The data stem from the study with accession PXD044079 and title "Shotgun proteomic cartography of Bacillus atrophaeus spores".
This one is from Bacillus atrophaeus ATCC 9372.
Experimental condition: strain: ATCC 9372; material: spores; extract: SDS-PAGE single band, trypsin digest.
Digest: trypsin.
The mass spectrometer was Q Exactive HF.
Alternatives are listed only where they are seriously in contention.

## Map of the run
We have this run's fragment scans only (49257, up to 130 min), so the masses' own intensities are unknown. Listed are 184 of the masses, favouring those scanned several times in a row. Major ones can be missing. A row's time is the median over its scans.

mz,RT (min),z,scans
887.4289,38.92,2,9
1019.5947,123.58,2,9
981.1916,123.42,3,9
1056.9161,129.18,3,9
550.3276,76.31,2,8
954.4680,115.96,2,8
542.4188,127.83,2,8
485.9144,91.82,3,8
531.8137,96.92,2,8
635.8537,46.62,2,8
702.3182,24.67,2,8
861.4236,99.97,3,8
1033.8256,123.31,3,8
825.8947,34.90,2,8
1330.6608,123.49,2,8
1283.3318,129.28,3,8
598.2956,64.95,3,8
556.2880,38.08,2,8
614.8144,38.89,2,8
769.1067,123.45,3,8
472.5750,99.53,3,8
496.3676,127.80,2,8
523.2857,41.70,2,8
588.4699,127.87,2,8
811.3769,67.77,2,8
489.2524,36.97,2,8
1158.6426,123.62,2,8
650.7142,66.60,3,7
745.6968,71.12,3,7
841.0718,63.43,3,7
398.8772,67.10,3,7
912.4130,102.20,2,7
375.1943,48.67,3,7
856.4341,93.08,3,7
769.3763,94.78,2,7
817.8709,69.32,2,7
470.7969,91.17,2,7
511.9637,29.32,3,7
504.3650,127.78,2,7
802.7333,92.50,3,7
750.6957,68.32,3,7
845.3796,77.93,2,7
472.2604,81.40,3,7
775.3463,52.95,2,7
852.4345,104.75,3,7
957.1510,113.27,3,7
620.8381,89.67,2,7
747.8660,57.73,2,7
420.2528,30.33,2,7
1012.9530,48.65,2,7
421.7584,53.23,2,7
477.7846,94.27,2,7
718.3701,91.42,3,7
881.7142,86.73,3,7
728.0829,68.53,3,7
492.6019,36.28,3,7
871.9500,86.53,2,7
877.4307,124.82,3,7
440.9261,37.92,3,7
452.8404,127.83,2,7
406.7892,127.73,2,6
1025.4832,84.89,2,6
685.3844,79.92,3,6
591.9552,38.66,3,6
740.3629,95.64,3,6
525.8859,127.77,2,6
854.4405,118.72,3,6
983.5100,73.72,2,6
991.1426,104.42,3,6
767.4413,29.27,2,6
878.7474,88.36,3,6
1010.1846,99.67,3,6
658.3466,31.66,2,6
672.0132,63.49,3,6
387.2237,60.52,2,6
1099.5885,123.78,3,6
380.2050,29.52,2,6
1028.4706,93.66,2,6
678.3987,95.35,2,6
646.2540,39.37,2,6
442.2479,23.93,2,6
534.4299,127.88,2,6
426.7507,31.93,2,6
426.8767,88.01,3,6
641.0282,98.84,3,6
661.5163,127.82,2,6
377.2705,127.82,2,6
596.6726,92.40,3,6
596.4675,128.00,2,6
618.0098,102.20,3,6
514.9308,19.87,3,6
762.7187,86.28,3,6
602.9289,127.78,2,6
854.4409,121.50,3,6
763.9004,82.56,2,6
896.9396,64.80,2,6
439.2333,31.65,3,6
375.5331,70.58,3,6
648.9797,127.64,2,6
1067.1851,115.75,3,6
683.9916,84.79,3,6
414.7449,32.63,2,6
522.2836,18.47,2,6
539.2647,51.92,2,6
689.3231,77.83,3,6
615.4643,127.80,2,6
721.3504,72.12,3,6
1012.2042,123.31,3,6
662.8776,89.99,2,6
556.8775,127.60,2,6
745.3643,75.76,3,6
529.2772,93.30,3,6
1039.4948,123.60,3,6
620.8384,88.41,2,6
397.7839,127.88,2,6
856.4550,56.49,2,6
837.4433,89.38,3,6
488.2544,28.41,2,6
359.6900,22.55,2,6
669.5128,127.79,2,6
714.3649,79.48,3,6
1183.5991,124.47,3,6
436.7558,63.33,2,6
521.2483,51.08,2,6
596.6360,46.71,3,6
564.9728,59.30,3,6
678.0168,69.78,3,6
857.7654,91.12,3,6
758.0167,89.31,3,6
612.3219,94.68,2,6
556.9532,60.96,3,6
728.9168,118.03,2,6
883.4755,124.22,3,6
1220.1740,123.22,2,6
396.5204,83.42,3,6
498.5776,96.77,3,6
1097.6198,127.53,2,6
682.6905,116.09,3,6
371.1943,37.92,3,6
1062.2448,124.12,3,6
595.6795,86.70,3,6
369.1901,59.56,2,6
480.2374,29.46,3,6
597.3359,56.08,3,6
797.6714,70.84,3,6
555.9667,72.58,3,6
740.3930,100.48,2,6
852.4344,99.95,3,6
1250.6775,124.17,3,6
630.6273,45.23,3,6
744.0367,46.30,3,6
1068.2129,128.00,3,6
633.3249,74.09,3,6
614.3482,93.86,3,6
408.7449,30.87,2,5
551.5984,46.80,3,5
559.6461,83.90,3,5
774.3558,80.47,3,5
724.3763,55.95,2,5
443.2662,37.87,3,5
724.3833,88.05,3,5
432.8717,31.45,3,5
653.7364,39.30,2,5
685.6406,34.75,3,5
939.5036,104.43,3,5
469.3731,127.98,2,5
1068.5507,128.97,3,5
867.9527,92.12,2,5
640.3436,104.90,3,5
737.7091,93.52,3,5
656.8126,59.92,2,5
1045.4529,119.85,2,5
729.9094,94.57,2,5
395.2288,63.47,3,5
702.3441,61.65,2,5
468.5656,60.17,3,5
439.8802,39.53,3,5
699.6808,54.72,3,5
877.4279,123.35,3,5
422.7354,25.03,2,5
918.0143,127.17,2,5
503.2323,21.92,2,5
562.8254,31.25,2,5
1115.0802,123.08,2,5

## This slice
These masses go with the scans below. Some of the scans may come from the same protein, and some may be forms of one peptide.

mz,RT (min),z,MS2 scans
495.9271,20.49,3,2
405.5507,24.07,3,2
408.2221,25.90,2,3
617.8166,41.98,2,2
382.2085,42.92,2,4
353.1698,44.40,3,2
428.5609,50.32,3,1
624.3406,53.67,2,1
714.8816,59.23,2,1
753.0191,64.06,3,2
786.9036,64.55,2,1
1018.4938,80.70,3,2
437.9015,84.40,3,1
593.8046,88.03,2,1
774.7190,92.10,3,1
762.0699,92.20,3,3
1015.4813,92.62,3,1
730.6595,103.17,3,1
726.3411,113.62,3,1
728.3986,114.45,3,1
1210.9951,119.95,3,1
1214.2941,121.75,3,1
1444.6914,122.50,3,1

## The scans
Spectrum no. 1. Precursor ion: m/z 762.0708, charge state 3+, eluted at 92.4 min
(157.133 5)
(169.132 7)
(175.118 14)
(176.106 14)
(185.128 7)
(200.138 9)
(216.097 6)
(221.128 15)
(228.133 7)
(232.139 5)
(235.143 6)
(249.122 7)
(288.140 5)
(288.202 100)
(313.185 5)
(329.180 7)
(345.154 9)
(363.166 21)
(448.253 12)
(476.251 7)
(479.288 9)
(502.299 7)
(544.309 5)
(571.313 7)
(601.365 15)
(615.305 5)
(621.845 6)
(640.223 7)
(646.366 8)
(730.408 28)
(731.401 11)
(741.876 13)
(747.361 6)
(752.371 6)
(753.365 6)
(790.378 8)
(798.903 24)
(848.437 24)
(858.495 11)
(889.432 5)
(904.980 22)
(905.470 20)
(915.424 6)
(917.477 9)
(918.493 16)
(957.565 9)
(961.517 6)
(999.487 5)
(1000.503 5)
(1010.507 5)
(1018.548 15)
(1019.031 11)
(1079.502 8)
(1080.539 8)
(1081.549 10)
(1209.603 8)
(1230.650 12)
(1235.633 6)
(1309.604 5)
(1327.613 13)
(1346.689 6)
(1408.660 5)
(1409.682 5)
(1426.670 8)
Peak labels:
mz,ion
175.118,y1 +R
288.202,y2 +L
502.299,y4 +VD
601.365,y5 +V
730.408,y6 +E
858.495,y7 +K
957.565,y8 +V
479.288,y8^2
1230.650,y11 +GTD
741.876,y13^2 +HD
798.903,y14^2 +N
848.437,y15^2 +V
904.980,y16^2 +L
961.517,y17^2 +L
1018.548,y18^2 +N
249.122,b2 +FT
363.166,b3 +N
476.251,b4 +L
1327.613,b12
1426.670,b13 +V
790.378,y14-NH3^2
345.154,b3-H2O
571.313,b5-H2O
1309.604,b12-H2O
1408.660,b13-H2O
1409.682,b13-NH3
221.128,a2
448.253,a4
200.138,int(NL-CO)
216.097,int(TN)
228.133,int(NL)
329.180,int(TNL)
Rank 1: FTNLLVNHDGTDVKEVVDLR
ID confidence: 99%
Source protein: Uncharacterized protein (BATR1942_03655, A0ABM5LV06)

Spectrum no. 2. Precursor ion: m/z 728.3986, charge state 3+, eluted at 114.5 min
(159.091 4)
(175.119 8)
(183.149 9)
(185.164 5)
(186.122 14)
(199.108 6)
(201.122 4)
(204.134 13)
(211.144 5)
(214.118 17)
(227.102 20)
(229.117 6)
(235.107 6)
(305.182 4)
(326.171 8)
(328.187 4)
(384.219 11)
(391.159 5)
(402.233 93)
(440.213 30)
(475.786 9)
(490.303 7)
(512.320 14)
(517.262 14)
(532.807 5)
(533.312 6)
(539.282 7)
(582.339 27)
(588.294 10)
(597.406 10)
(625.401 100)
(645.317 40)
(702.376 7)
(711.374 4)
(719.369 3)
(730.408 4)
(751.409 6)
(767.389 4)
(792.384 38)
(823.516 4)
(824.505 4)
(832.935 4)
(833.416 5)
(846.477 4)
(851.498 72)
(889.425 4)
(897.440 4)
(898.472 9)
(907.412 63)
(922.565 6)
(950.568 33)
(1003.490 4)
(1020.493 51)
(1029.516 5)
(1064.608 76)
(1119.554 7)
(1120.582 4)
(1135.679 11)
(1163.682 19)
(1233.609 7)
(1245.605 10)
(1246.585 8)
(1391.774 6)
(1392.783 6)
Peak labels:
mz,ion
204.134,y2 +GK
305.182,y3 +T
402.233,y4 +P
517.262,y5 +D
588.294,y6 +A
645.317,y7 +G
792.384,y8 +F
907.412,y9 +D
1020.493,y10 +L
1119.554,y11 +V
1233.609,y12 +N
512.320,b4
625.401,b5 +L
851.498,b7 +PE
950.568,b8 +V
475.786,b8^2
1064.608,b9 +N
532.807,b9^2
1163.682,b10 +V
582.339,b10^2
1391.774,b12 +LD
186.122,y2-H2O
384.219,y4-H2O
597.406,a5
922.565,a8
1135.679,a10
183.149,int(LP-CO)
199.108,int(PT)
201.122,int(EV-CO)
211.144,int(LP)
214.118,int(VN)
227.102,int(PE)
229.117,int(EV)
326.171,int(PEV)
328.187,int(VLD)
391.159,int(DFGA)
440.213,int(PEVN)
539.282,int(PEVNV)
533.312,b9^2 isotope
1392.783,b12 isotope
Rank 1: RLELLPEVNVLDFGADPTGK
ID confidence: 99%
Source protein: Uncharacterized protein (BATR1942_03655, A0ABM5LV06)

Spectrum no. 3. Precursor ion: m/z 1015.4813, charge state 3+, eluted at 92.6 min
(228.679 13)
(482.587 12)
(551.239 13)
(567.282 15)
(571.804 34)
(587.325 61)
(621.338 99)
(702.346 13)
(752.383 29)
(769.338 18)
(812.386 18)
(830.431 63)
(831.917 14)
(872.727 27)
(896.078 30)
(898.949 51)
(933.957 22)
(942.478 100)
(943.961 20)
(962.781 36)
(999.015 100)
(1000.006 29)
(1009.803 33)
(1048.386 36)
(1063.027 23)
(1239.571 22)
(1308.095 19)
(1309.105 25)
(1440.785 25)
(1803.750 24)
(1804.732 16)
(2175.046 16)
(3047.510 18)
Peak labels:
mz,ion
587.325,y5
702.346,y6 +D
571.804,y10^2
621.338,y11^2 +V
752.383,y13^2 +FD
830.431,y15^2 +GV
898.949,y16^2 +H
942.478,y17^2 +S
999.015,y18^2 +I
1239.571,y22^2
1308.095,y23^2 +H
962.781,y26^3 +SIA
567.282,b6
769.338,b8 +DS
1048.386,b10 +C[+47.9847]Q
1803.750,b17
933.957,y17-NH3^2
1009.803,precursor-NH3^3
Rank 1: SASIAHDSC[+47.9847]QISHGVFDVGNRIDNLNAR
ID confidence: 40%
Source protein: Uncharacterized protein (BATR1942_03655, A0ABM5LV06), if the peptide is right

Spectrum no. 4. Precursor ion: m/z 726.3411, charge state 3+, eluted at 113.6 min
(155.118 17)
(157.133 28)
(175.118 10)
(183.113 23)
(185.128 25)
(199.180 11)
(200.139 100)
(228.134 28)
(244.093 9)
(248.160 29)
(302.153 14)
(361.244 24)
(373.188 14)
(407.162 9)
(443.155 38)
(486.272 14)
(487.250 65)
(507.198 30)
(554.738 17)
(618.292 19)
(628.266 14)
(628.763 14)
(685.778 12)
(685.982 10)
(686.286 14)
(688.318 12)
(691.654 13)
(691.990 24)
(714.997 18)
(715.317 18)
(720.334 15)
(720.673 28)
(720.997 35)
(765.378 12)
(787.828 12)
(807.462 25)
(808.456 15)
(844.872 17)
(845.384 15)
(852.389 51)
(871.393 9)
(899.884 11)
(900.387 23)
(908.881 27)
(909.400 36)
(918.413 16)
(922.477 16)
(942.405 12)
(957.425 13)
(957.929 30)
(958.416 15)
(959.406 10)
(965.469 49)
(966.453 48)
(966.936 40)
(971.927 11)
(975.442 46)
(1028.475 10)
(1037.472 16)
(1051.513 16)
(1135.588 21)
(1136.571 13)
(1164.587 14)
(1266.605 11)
Peak labels:
mz,ion
248.160,y2 +TK
361.244,y3 +L
807.462,y7
922.477,y8 +D
1051.513,y9 +E
918.413,y15^2
975.442,y16^2 +N
228.134,b2 +NL
507.198,b8^2
628.266,b10^2 +IE
685.778,b11^2 +D
787.828,b13^2 +GF
908.881,b15^2 +LE
909.400,y15-H2O^2
966.453,y16-H2O^2
966.936,y16-NH3^2
554.738,b9-H2O^2
899.884,b15-H2O^2
900.387,b15-NH3^2
200.139,a2
720.334,precursor-H2O^3
720.673,precursor-NH3^3
628.763,b10^2 isotope
686.286,b11^2 isotope
Rank 1: NLNENFDKIEDGFLELTK plus a calcium ion in place of two protons (+37.947 Da), site not determined
ID confidence: 90%
Source protein: Uncharacterized protein (BATR1942_03655, A0ABM5LV06)

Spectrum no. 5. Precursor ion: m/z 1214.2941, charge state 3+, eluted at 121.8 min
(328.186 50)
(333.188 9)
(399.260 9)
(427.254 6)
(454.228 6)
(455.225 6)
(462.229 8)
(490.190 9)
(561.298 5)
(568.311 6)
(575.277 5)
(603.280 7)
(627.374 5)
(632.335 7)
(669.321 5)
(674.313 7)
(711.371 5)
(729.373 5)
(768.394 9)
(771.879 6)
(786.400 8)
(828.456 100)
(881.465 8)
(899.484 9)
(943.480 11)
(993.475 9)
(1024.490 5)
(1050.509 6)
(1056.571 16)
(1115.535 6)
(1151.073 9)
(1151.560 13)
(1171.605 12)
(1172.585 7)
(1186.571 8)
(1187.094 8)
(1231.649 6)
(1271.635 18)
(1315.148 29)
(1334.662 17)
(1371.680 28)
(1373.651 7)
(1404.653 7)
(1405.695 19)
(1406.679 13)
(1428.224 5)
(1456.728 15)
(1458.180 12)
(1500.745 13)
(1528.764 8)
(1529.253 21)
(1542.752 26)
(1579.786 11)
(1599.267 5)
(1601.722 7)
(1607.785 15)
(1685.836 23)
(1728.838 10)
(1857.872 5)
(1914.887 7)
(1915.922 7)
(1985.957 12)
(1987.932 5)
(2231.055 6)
Peak labels:
mz,ion
333.188,y3 +SAR
462.229,y4 +E
561.298,y5 +V
632.335,y6 +A
828.456,y8 +PV
943.480,y9 +D
1056.571,y10 +L
1171.605,y11 +D
1334.662,y12 +Y
1405.695,y13 +A
1542.752,y14 +H
771.879,y14^2
1728.838,y16 +SV
1857.872,y17 +E
1985.957,y19 +GA
993.475,y19^2
1115.535,y21^2 +ML
1151.073,y22^2 +A
1186.571,y23^2 +A
1271.635,y25^2 +IG
1315.148,y26^2 +S
1371.680,y27^2 +L
1428.224,y28^2 +I
1456.728,y29^2 +G
1528.764,y31^2 +GS
1607.785,y33^2 +GT
328.186,b3 +VID
427.254,b4 +V
729.373,b8
786.400,b9 +G
899.484,b10 +I
1599.267,y33-NH3^2
711.371,b8-H2O
768.394,b9-H2O
881.465,b10-H2O
399.260,a4
1529.253,y31^2 isotope
Rank 1: VIDVGTGSGILSIGAAMLGAESVHAYDLDPVAVESAR
ID confidence: 99%
Source protein: Ribosomal protein L11 methyltransferase (prmA, A0ABM5LZ65)

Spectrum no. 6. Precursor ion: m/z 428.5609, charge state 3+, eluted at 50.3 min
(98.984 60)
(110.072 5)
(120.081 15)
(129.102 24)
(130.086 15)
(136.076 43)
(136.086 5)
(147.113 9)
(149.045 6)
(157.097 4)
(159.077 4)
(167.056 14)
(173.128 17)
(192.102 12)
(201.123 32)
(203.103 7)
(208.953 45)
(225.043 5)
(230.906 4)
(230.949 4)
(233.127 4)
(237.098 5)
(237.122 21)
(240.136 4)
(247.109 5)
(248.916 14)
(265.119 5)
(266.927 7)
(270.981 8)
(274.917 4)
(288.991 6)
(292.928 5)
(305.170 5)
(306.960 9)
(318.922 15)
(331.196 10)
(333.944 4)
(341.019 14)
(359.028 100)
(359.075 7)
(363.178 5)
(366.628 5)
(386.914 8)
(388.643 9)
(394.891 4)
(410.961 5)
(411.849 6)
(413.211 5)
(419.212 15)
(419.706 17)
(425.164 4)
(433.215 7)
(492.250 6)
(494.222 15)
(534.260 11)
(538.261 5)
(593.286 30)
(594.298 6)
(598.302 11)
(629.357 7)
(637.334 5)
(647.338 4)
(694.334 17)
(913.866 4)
Peak labels:
mz,ion
433.215,y4
534.260,y5 +T
647.338,y6 +L
538.261,b5
637.334,b6 +V
110.072,imm H
Rank 1: TDIHAVLTSNGR
ID confidence: 90%
Source protein: histidine kinase (BATR1942_04760, A0ABM5LVL5)

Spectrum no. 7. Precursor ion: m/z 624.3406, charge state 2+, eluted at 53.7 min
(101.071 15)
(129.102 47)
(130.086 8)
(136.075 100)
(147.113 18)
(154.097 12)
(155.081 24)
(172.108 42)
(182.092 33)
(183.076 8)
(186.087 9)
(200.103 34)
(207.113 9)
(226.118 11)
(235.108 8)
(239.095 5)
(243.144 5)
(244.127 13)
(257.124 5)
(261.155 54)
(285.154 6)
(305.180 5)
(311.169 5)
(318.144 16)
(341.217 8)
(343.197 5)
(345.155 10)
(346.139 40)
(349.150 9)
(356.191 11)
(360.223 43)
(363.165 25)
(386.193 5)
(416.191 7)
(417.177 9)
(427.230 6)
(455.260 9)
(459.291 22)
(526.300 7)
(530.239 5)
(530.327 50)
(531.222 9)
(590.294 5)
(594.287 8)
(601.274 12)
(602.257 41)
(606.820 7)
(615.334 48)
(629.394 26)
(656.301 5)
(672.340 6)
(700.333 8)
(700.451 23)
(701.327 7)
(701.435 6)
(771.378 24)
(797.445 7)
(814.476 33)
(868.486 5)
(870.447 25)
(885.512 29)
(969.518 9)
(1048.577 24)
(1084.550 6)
Peak labels:
mz,ion
147.113,y1 +K
261.155,y2 +N
360.223,y3 +V
129.102,y1-H2O
130.086,y1-NH3
243.144,y2-H2O
244.127,y2-NH3
343.197,y3-NH3
672.340,b6-NH3
870.447,b8-H2O
969.518,b9-H2O
1084.550,b10-NH3
615.334,precursor-H2O^2
101.071,imm Q
Rank 1: KANDLFAQVNK
ID confidence: 65%
Source protein: ABC transporter permease (BATR1942_12955, A0ABN3ZEW5), if the peptide is right

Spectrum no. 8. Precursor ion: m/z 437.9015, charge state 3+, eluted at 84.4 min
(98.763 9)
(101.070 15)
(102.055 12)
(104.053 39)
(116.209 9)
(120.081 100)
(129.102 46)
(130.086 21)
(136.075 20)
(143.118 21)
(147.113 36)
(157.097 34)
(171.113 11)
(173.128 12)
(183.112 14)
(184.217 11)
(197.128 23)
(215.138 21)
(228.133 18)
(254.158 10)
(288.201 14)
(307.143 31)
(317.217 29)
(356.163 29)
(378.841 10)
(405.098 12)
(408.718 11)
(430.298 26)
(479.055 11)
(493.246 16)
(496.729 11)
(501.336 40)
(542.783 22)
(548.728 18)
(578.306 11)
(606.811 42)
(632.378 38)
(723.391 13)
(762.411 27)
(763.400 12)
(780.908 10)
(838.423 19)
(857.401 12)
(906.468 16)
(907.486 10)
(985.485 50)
Peak labels:
mz,ion
147.113,y1 +K
307.143,y2 +C[+57.0215]
723.391,y5 +RIF
838.423,y6 +D
985.485,y7 +F
493.246,y7^2
542.783,y8^2 +V
578.306,y9^2 +A
606.811,y10^2 +G
157.097,b2 +VG
228.133,b3 +A
130.086,y1-NH3
129.102,a2
143.118,int(AV-CO)
171.113,int(AV)
120.081,imm F
Rank 1: VGAVFDRIFC[+57.0215]K
ID confidence: 99%
Source protein: Uncharacterized protein (BATR1942_03655, A0ABM5LV06)
Another precursor seems to contribute: ELMALGLK (2+, m/z 437.76): y3 317.217, y4 430.298, y5 501.336, y6 632.378

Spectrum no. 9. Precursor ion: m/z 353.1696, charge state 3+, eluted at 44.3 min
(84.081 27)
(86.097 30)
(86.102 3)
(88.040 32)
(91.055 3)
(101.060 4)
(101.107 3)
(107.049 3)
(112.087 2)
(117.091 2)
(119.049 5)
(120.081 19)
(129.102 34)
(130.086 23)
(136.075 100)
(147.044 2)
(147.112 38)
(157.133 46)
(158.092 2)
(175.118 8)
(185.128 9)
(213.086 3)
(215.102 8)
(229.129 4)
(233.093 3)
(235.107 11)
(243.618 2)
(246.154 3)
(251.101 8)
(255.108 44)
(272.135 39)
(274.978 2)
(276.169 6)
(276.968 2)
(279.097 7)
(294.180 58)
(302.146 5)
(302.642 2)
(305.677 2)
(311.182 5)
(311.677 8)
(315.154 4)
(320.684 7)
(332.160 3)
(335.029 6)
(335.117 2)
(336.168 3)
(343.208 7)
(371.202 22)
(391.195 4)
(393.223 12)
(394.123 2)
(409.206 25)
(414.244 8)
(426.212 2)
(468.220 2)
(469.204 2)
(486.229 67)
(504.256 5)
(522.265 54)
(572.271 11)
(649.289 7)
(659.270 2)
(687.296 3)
Peak labels:
mz,ion
147.112,y1 +K
294.180,y2 +F
409.206,y3 +D
572.271,y4 +Y
687.296,y5 +D
272.135,b2 +DR
371.202,b3 +V
486.229,b4 +D
243.618,b4^2
649.289,b5 +Y
129.102,y1-H2O
130.086,y1-NH3
276.169,y2-H2O
391.195,y3-H2O
255.108,b2-NH3
468.220,b4-H2O
469.204,b4-NH3
235.107,b4-NH3^2
88.040,a1
343.208,a3
215.102,int(VD)
251.101,int(DY-CO)
279.097,int(DY)
394.123,int(DYD)
84.081,imm K-NH3
101.107,imm K
112.087,imm R-NH3
120.081,imm F
136.075,imm Y
Rank 1: DRVDYDFK
ID confidence: 99%
Source protein: Uncharacterized protein (BATR1942_03655, A0ABM5LV06)

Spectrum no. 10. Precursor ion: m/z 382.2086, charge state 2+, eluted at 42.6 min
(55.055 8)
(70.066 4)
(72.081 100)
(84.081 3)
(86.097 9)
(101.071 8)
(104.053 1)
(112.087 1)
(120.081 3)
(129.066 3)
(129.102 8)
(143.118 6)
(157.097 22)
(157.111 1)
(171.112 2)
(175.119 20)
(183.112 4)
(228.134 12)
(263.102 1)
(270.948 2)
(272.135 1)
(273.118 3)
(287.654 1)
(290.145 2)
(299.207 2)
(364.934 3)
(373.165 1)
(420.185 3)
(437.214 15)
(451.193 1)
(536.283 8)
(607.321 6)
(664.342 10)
Against scan 8, this peptide measures about 548.28 Da lighter. The peaks in common include scan 8's b2 and b3. Moved by the same mass: scan 8's y6 to 290.145 (y2 here), y7 to 437.214 (y3 here).
Peak labels:
mz,ion
175.119,y1 +R
290.145,y2 +D
437.214,y3 +F
536.283,y4 +V
607.321,y5 +A
664.342,y6 +G
157.097,b2 +VG
228.134,b3 +A
272.135,y2-H2O
273.118,y2-NH3
420.185,y3-NH3
129.102,a2
101.071,int(GA-CO)
129.066,int(GA)
143.118,int(AV-CO)
171.112,int(AV)
263.102,int(FD)
72.081,imm V
112.087,imm R-NH3
120.081,imm F
Rank 1: VGAVFDR
ID confidence: 99%
Source protein: Uncharacterized protein (BATR1942_03655, A0ABM5LV06)

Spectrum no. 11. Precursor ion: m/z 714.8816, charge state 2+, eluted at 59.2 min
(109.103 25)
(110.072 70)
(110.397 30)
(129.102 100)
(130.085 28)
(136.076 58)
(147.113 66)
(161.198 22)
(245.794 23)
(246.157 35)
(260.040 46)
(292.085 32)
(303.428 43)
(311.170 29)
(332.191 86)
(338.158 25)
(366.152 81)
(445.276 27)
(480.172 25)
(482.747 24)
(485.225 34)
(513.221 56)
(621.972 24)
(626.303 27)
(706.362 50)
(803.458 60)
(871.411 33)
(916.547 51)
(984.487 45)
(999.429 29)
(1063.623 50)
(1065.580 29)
Peak labels:
mz,ion
147.113,y1 +K
332.191,y3 +GQ
445.276,y4 +I
803.458,y8
916.547,y9 +I
1063.623,y10 +F
366.152,b4
513.221,b5 +F
626.303,b6 +I
871.411,b9 +TSG
984.487,b10 +I
129.102,y1-H2O
130.085,y1-NH3
338.158,a4
485.225,a5
706.362,precursor-NH3^2
110.072,imm H
Rank 1: NGGHFITSGIIGQK
ID confidence: 99%
Source protein: Ribosomal protein L11 methyltransferase (prmA, A0ABM5LZ65)

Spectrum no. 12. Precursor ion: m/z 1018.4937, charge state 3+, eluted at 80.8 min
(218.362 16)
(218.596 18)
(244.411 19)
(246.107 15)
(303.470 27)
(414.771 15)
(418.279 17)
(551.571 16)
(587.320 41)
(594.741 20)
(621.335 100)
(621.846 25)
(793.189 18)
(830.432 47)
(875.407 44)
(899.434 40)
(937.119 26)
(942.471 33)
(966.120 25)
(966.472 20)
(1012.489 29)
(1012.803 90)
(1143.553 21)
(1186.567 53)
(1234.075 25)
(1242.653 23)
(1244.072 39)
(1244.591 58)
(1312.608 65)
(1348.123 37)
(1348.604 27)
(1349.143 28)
Peak labels:
mz,ion
587.320,y5
621.335,y11^2
830.432,y15^2
942.471,y17^2 +SH
1186.567,y21^2
1244.072,y22^2 +D
1312.608,y23^2 +H
1348.123,y24^2 +A
246.107,b3 +SAS
1234.075,b23^2
1012.489,precursor-H2O^3
1012.803,precursor-NH3^3
Rank 1: SASIAHDSC[+57.0215]QISHGVFDVGNRIDNLNAR
ID confidence: 90%
Source protein: Uncharacterized protein (BATR1942_03655, A0ABM5LV06)

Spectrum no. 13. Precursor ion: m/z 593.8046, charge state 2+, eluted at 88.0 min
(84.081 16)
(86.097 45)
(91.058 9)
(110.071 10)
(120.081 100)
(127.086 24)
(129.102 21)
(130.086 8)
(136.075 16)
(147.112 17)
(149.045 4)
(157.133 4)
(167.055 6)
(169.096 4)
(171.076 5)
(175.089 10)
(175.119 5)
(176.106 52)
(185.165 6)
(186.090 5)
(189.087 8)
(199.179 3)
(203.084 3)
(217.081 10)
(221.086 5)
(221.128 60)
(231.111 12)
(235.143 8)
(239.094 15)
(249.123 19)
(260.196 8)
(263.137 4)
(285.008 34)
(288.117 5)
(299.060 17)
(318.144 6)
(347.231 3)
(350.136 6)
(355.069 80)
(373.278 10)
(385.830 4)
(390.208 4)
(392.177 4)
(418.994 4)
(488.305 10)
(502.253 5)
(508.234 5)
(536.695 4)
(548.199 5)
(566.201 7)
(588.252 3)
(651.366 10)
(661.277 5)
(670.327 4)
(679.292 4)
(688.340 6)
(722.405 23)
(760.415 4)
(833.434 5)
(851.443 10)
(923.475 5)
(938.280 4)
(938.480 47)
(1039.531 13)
Peak labels:
mz,ion
147.112,y1 +K
260.196,y2 +L
373.278,y3 +L
488.305,y4 +D
651.366,y5 +Y
722.405,y6 +A
851.443,y7 +E
938.480,y8 +S
1039.531,y9 +T
249.123,b2 +FT
129.102,y1-H2O
130.086,y1-NH3
833.434,y7-H2O
231.111,b2-H2O
318.144,b3-H2O
221.128,a2
171.076,int(TS-H2O)
189.087,int(TS)
217.081,int(SE)
288.117,int(SEA)
350.136,int(AYD)
392.177,int(YDL)
84.081,imm K-NH3
86.097,imm L/I
120.081,imm F
136.075,imm Y
Rank 1: FTSEAYDLLK
ID confidence: 99%
Source protein: Ribosomal protein L11 methyltransferase (prmA, A0ABM5LZ65)

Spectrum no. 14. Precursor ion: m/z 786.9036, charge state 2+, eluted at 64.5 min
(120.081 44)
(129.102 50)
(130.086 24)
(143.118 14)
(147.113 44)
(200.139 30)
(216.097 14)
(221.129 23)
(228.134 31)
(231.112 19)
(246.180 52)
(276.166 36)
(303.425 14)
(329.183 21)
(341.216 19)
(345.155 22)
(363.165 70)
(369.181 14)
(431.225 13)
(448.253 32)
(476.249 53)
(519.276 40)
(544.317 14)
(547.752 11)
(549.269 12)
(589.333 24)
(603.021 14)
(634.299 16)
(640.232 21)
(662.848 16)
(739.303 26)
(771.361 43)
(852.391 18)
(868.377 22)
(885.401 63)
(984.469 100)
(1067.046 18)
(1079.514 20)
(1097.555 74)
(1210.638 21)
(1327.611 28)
Relative to scan 1, the neutral mass is about 711.40 Da lighter. Shared peaks include scan 1's b3, b4 and b12. Shifted by that mass, divided by the ion's charge: scan 1's y18^2 to 662.848 (y12^2 here).
Peak labels:
mz,ion
147.113,y1 +K
246.180,y2 +V
519.276,y5 +GTD
634.299,y6 +D
771.361,y7 +H
885.401,y8 +N
984.469,y9 +V
1097.555,y10 +L
1210.638,y11 +L
662.848,y12^2 +N
363.165,b3 +FTN
476.249,b4 +L
589.333,b5 +L
1327.611,b12
129.102,y1-H2O
130.086,y1-NH3
868.377,y8-NH3
231.112,b2-H2O
345.155,b3-H2O
221.129,a2
448.253,a4
200.139,int(NL-CO)
216.097,int(TN)
228.134,int(NL)
329.183,int(TNL)
341.216,int(NLL)
120.081,imm F
Rank 1: FTNLLVNHDGTDVK
ID confidence: 99%
Source protein: Uncharacterized protein (BATR1942_03655, A0ABM5LV06)

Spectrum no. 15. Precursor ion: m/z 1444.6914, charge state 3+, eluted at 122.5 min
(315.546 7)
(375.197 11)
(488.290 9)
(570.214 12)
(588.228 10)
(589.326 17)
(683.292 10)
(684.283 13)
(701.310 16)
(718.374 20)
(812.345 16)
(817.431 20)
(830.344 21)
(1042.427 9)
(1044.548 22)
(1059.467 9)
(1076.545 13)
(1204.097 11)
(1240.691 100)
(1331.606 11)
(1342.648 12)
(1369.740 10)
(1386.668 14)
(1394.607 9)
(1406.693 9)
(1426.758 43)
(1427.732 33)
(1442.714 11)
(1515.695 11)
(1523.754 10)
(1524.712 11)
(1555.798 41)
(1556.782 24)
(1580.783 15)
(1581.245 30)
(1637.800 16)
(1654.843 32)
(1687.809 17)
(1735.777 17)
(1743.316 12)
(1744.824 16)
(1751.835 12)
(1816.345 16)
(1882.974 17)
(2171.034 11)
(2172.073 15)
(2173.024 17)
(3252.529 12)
Peak labels:
mz,ion
375.197,y3 +AER
488.290,y4 +L
589.326,y5 +T
718.374,y6 +E
817.431,y7 +V
1044.548,y9 +NL
1240.691,y11 +PV
1369.740,y12 +E
1426.758,y13 +G
1555.798,y14 +E
1654.843,y15 +V
1882.974,y17 +DI
2171.034,y19 +C[+57.0215]Q
1204.097,y21^2 +HV
1406.693,y24^2 +ELY
1523.754,y26^2 +YA
1580.783,y27^2 +N
1687.809,y29^2 +TI
1751.835,y30^2 +Q
588.228,b6
701.310,b7 +L
830.344,b8 +E
1059.467,b10 +QT
1743.316,y30-NH3^2
570.214,b6-H2O
683.292,b7-H2O
684.283,b7-NH3
812.345,b8-H2O
1042.427,b10-NH3
1744.824,b16-H2O
Rank 1: AGQTDDLEQTINYAELYHVC[+57.0215]QDIVEGEPVNLVETLAER
ID confidence: 99%
Source protein: 7,8-dihydroneopterin aldolase (BATR1942_19000, A0ABN3ZGK9)

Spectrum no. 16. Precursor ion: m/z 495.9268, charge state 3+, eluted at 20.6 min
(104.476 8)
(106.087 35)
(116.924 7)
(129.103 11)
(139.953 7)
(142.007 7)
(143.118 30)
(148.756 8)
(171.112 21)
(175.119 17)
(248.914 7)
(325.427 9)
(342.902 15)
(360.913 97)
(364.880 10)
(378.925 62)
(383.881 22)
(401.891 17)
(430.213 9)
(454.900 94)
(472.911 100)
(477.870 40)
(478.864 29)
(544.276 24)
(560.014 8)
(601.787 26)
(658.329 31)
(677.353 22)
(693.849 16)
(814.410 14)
Peak labels:
mz,ion
175.119,y1 +R
677.353,y6
814.410,y7 +H
544.276,y10^2 +ATT
601.787,y11^2 +D
658.329,y12^2 +L
693.849,y13^2 +A
171.112,b2 +VA
143.118,a2
Rank 1: VALDATTHSTAKDR
ID confidence: 99%
Source protein: Uncharacterized protein (BATR1942_03655, A0ABM5LV06)

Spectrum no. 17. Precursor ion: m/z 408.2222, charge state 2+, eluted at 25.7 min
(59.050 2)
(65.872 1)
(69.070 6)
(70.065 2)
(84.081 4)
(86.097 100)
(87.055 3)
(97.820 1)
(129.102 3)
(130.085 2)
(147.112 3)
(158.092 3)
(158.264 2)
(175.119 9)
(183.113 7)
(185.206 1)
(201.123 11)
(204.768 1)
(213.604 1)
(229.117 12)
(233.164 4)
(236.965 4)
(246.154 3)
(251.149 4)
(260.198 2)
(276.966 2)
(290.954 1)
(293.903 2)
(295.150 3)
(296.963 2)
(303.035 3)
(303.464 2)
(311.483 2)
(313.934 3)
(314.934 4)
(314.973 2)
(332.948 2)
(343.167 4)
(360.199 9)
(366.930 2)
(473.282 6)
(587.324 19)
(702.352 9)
Peak labels:
mz,ion
175.119,y1 +R
246.154,y2 +A
360.199,y3 +N
473.282,y4 +L
587.324,y5 +N
702.352,y6 +D
229.117,b2 +ID
158.092,y1-NH3
201.123,a2
86.097,imm L/I
87.055,imm N
Rank 1: IDNLNAR
ID confidence: 99%
Source protein: Uncharacterized protein (BATR1942_03655, A0ABM5LV06)

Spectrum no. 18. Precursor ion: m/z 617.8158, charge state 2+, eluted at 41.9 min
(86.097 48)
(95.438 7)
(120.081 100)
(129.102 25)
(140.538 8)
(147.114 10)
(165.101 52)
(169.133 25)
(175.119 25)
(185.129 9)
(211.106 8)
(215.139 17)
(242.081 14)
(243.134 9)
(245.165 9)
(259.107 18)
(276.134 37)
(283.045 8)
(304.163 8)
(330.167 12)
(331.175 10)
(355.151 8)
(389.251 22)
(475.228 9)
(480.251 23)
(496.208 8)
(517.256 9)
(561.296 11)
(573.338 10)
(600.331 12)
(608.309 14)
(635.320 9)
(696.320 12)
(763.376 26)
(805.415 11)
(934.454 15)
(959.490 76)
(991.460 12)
Peak labels:
mz,ion
147.114,y1 +K
635.320,y5
763.376,y6 +Q
959.490,y8 +PV
480.251,y8^2
276.134,b2 +FQ
129.102,y1-H2O
259.107,b2-NH3
120.081,imm F
Rank 1: FQPVQQC[+57.0215]TVK
ID confidence: 90%
Source protein: 7,8-dihydroneopterin aldolase (BATR1942_19000, A0ABN3ZGK9)

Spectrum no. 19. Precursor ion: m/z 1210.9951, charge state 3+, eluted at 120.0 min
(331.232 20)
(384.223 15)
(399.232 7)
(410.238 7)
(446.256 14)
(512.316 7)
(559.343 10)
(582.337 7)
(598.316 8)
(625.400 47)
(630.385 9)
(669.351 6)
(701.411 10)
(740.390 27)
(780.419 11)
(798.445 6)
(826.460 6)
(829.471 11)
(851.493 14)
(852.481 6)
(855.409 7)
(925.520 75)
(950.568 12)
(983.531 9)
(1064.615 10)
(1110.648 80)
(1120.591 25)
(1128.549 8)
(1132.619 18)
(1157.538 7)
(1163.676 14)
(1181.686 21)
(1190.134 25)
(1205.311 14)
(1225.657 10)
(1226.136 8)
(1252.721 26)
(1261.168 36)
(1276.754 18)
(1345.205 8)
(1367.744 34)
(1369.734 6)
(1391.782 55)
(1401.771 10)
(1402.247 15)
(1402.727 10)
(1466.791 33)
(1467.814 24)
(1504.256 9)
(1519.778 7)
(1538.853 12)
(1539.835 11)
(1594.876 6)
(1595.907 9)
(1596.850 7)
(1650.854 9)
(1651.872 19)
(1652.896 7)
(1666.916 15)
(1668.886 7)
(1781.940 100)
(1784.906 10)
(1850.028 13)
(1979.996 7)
Relative to scan 2, the neutral mass is about 1447.79 Da heavier. The peaks in common include that scan's b4, b5, b7, b8, b9, b10, b10^2 and b12. Shifted by that mass: that scan's y4 to 1850.028 (y19 here).
Peak labels:
mz,ion
331.232,y3 +LAK
446.256,y4 +D
559.343,y5 +L
630.385,y6 +A
701.411,y7 +A
829.471,y8 +Q
1110.648,y11 +PAI
1181.686,y12 +A
1252.721,y13 +A
1367.744,y14 +D
826.460,y17^2 +GKV
1850.028,y19 +PT
925.520,y19^2
1120.591,y23^2
399.232,b3 +RLE
512.316,b4 +L
625.400,b5 +L
851.493,b7 +PE
950.568,b8 +V
1064.615,b9 +N
1163.676,b10 +V
582.337,b10^2
1276.754,b11 +L
1391.782,b12 +D
1538.853,b13 +F
798.445,b14^2 +G
1666.916,b15 +A
1781.940,b16 +D
1132.619,b21^2
1190.134,b22^2 +D
1225.657,b23^2 +A
1261.168,b24^2 +A
1345.205,b26^2 +PA
1401.771,b27^2 +I
1650.854,b32^2
1226.136,y25-NH3^2
1205.311,precursor-NH3^3
384.223,int(PTGK)
410.238,int(PAIQ)
598.316,int(PTGKVD)
Rank 1: RLELLPEVNVLDFGADPTGKVDAAPAIQAALDLAK
ID confidence: 99%
Source protein: Uncharacterized protein (BATR1942_03655, A0ABM5LV06)

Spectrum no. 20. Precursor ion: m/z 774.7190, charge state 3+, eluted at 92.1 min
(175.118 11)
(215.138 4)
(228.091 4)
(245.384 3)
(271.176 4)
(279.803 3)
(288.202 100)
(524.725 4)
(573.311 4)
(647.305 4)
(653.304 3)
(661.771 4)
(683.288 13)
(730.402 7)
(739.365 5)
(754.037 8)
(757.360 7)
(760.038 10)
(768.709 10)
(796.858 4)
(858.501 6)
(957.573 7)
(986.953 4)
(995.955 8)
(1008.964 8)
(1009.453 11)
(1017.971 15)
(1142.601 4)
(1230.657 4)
Peak labels:
mz,ion
175.118,y1 +R
288.202,y2 +L
730.402,y6
858.501,y7 +K
957.573,y8 +V
1230.657,y11 +GTD
683.288,b12^2
1017.971,b18^2
271.176,y2-NH3
1008.964,b18-H2O^2
1009.453,b18-NH3^2
768.709,precursor-H2O^3
Rank 1: FTNLLVNHDGTDVKEVVDLR with a calcium ion in place of two protons (+37.947 Da); the site is not settled
ID confidence: 40%
Source protein: Uncharacterized protein (BATR1942_03655, A0ABM5LV06), if the peptide is right

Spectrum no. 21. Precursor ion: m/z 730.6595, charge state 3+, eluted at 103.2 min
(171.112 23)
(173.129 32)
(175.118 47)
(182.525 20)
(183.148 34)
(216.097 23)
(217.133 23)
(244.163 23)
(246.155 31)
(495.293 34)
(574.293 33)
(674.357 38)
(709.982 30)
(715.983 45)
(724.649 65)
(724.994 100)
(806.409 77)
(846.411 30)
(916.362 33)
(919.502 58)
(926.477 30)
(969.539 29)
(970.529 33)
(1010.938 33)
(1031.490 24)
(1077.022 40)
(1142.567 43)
Peak labels: no ion series assigned
Rank 1: no reliable match

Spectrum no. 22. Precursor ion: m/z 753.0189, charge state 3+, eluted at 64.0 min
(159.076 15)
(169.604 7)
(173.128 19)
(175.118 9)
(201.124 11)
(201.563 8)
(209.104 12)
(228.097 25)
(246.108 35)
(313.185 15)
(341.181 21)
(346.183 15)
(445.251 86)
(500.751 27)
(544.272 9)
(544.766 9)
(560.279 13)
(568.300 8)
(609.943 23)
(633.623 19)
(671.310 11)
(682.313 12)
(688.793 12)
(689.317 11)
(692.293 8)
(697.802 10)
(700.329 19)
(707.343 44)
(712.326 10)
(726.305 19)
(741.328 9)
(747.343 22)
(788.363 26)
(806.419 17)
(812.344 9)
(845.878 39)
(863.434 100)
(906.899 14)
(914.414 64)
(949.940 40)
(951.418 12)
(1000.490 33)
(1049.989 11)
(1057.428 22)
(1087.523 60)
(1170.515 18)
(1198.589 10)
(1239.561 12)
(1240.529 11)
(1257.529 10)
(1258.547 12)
Compared with scan 12, this peptide measures about 796.42 Da lighter. Recurring here: scan 12's b3. Shifted by that mass, divided by the ion's charge: that scan's y17^2 to 544.272 (y10^2 here), y21^2 to 788.363 (y14^2 here), y22^2 to 845.878 (y15^2 here), y23^2 to 914.414 (y16^2 here).
Peak labels:
mz,ion
175.118,y1 +R
346.183,y3 +GN
445.251,y4 +V
560.279,y5 +D
707.343,y6 +F
806.419,y7 +V
863.434,y8 +G
1000.490,y9 +H
500.751,y9^2
1087.523,y10 +S
544.272,y10^2
788.363,y14^2
845.878,y15^2 +D
914.414,y16^2 +H
949.940,y17^2 +A
1049.989,y19^2 +SI
700.329,y19^3
159.076,b2 +SA
246.108,b3 +S
682.313,b7
1057.428,b10 +SC[+57.0215]Q
1170.515,b11 +I
1257.529,b12 +S
697.802,b13^2 +H
906.899,b17^2
228.097,b3-H2O
341.181,b4-H2O
1240.529,b12-NH3
688.793,b13-H2O^2
747.343,precursor-NH3^3
173.128,int(SI-CO)
201.124,int(SI)
209.104,int(AH)
Rank 1: SASIAHDSC[+57.0215]QISHGVFDVGNR
ID confidence: 99%
Source protein: Uncharacterized protein (BATR1942_03655, A0ABM5LV06)

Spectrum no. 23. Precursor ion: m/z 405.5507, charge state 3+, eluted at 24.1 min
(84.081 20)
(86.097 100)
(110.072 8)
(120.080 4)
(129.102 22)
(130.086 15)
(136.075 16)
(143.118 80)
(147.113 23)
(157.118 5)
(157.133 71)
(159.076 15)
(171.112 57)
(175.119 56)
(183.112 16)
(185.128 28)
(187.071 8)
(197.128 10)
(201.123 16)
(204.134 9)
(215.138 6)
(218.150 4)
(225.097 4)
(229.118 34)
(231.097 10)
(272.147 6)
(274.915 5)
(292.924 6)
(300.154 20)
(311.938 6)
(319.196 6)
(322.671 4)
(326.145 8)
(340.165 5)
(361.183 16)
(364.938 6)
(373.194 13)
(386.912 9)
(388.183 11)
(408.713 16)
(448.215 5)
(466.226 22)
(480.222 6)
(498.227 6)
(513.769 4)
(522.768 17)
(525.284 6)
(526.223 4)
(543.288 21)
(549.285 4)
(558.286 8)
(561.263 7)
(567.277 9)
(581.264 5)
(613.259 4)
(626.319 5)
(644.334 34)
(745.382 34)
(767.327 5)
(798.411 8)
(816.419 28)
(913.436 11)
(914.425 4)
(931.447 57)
Compared with scan 16, this peptide measures about 271.13 Da lighter. Recurring here: scan 16's b2. Moved by the same mass, divided by the ion's charge: scan 16's y7 to 543.288 (y5 here), y10^2 to 408.713 (y8^2 here), y11^2 to 466.226 (y9^2 here), y12^2 to 522.768 (y10^2 here), y13^2 to 558.286 (y11^2 here).
Peak labels:
mz,ion
147.113,y1 +K
218.150,y2 +A
319.196,y3 +T
543.288,y5 +HS
272.147,y5^2
644.334,y6 +T
322.671,y6^2
745.382,y7 +T
373.194,y7^2
816.419,y8 +A
408.713,y8^2
931.447,y9 +D
466.226,y9^2
522.768,y10^2 +L
558.286,y11^2 +A
171.112,b2 +VA
129.102,y1-H2O
130.086,y1-NH3
201.123,y2-NH3
626.319,y6-H2O
798.411,y8-H2O
913.436,y9-H2O
914.425,y9-NH3
549.285,y11-H2O^2
143.118,a2
157.133,int(AL-CO)
159.076,int(DA-CO)
185.128,int(AL)
187.071,int(DA)
225.097,int(HS)
229.118,int(LD)
300.154,int(ALD)
326.145,int(THS)
84.081,imm K-NH3
86.097,imm L/I
110.072,imm H
Rank 1: VALDATTHSTAK
ID confidence: 99%
Source protein: Uncharacterized protein (BATR1942_03655, A0ABM5LV06)

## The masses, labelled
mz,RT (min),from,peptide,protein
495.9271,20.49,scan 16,VALDATTHSTAKDR,Uncharacterized protein (A0ABM5LV06)
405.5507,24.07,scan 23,VALDATTHSTAK,Uncharacterized protein (A0ABM5LV06)
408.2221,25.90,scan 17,IDNLNAR,Uncharacterized protein (A0ABM5LV06)
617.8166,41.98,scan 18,FQPVQQC[+57.0215]TVK,"7,8-dihydroneopterin aldolase (A0ABN3ZGK9)"
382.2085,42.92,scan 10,VGAVFDR,Uncharacterized protein (A0ABM5LV06)
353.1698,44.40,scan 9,DRVDYDFK,Uncharacterized protein (A0ABM5LV06)
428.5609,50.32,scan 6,TDIHAVLTSNGR,histidine kinase (A0ABM5LVL5)
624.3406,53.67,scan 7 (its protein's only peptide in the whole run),KANDLFAQVNK (uncertain),"ABC transporter permease (A0ABN3ZEW5), if the peptide is right (rests on one peptide)"
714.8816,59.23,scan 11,NGGHFITSGIIGQK,prmA
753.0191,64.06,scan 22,SASIAHDSC[+57.0215]QISHGVFDVGNR,Uncharacterized protein (A0ABM5LV06)
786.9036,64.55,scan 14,FTNLLVNHDGTDVK,Uncharacterized protein (A0ABM5LV06)
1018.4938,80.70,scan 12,SASIAHDSC[+57.0215]QISHGVFDVGNRIDNLNAR,Uncharacterized protein (A0ABM5LV06)
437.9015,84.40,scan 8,VGAVFDRIFC[+57.0215]K,Uncharacterized protein (A0ABM5LV06)
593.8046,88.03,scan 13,FTSEAYDLLK,prmA
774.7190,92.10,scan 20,"FTNLLVNHDGTDVKEVVDLR and a calcium ion in place of two protons (+37.947 Da), position not fixed by the fragments (only a guess)","Uncharacterized protein (A0ABM5LV06), if the peptide is right"
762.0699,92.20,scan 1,FTNLLVNHDGTDVKEVVDLR,Uncharacterized protein (A0ABM5LV06)
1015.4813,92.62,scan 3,SASIAHDSC[+47.9847]QISHGVFDVGNRIDNLNAR (only a guess),"Uncharacterized protein (A0ABM5LV06), if the peptide is right"
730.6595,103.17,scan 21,unknown,-
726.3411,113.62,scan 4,NLNENFDKIEDGFLELTK with a calcium ion in place of two protons (+37.947 Da); the site is not settled,Uncharacterized protein (A0ABM5LV06)
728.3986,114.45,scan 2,RLELLPEVNVLDFGADPTGK,Uncharacterized protein (A0ABM5LV06)
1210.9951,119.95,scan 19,RLELLPEVNVLDFGADPTGKVDAAPAIQAALDLAK,Uncharacterized protein (A0ABM5LV06)
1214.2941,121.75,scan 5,VIDVGTGSGILSIGAAMLGAESVHAYDLDPVAVESAR,prmA
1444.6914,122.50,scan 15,AGQTDDLEQTINYAELYHVC[+57.0215]QDIVEGEPVNLVETLAER,"7,8-dihydroneopterin aldolase (A0ABN3ZGK9)"

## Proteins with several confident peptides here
- Scans 1, 2, 4, 8, 9, 10, 12, 14, 16, 17, 19, 22 and 23: 13 peptides of Uncharacterized protein (BATR1942_03655, A0ABM5LV06). These scans cover residues 9-37, 44-111 and 116-150 of its 636 residues. Scans 3 and 20 may belong here too.
- Scans 5, 11 and 13: 3 peptides of Ribosomal protein L11 methyltransferase (prmA, A0ABM5LZ65). These scans cover residues 179-215 and 257-280 of its 311 residues.
- Scans 15 and 18: 2 peptides of 7,8-dihydroneopterin aldolase (BATR1942_19000, A0ABN3ZGK9). These scans cover residues 41-78 and 87-96 of its 120 residues.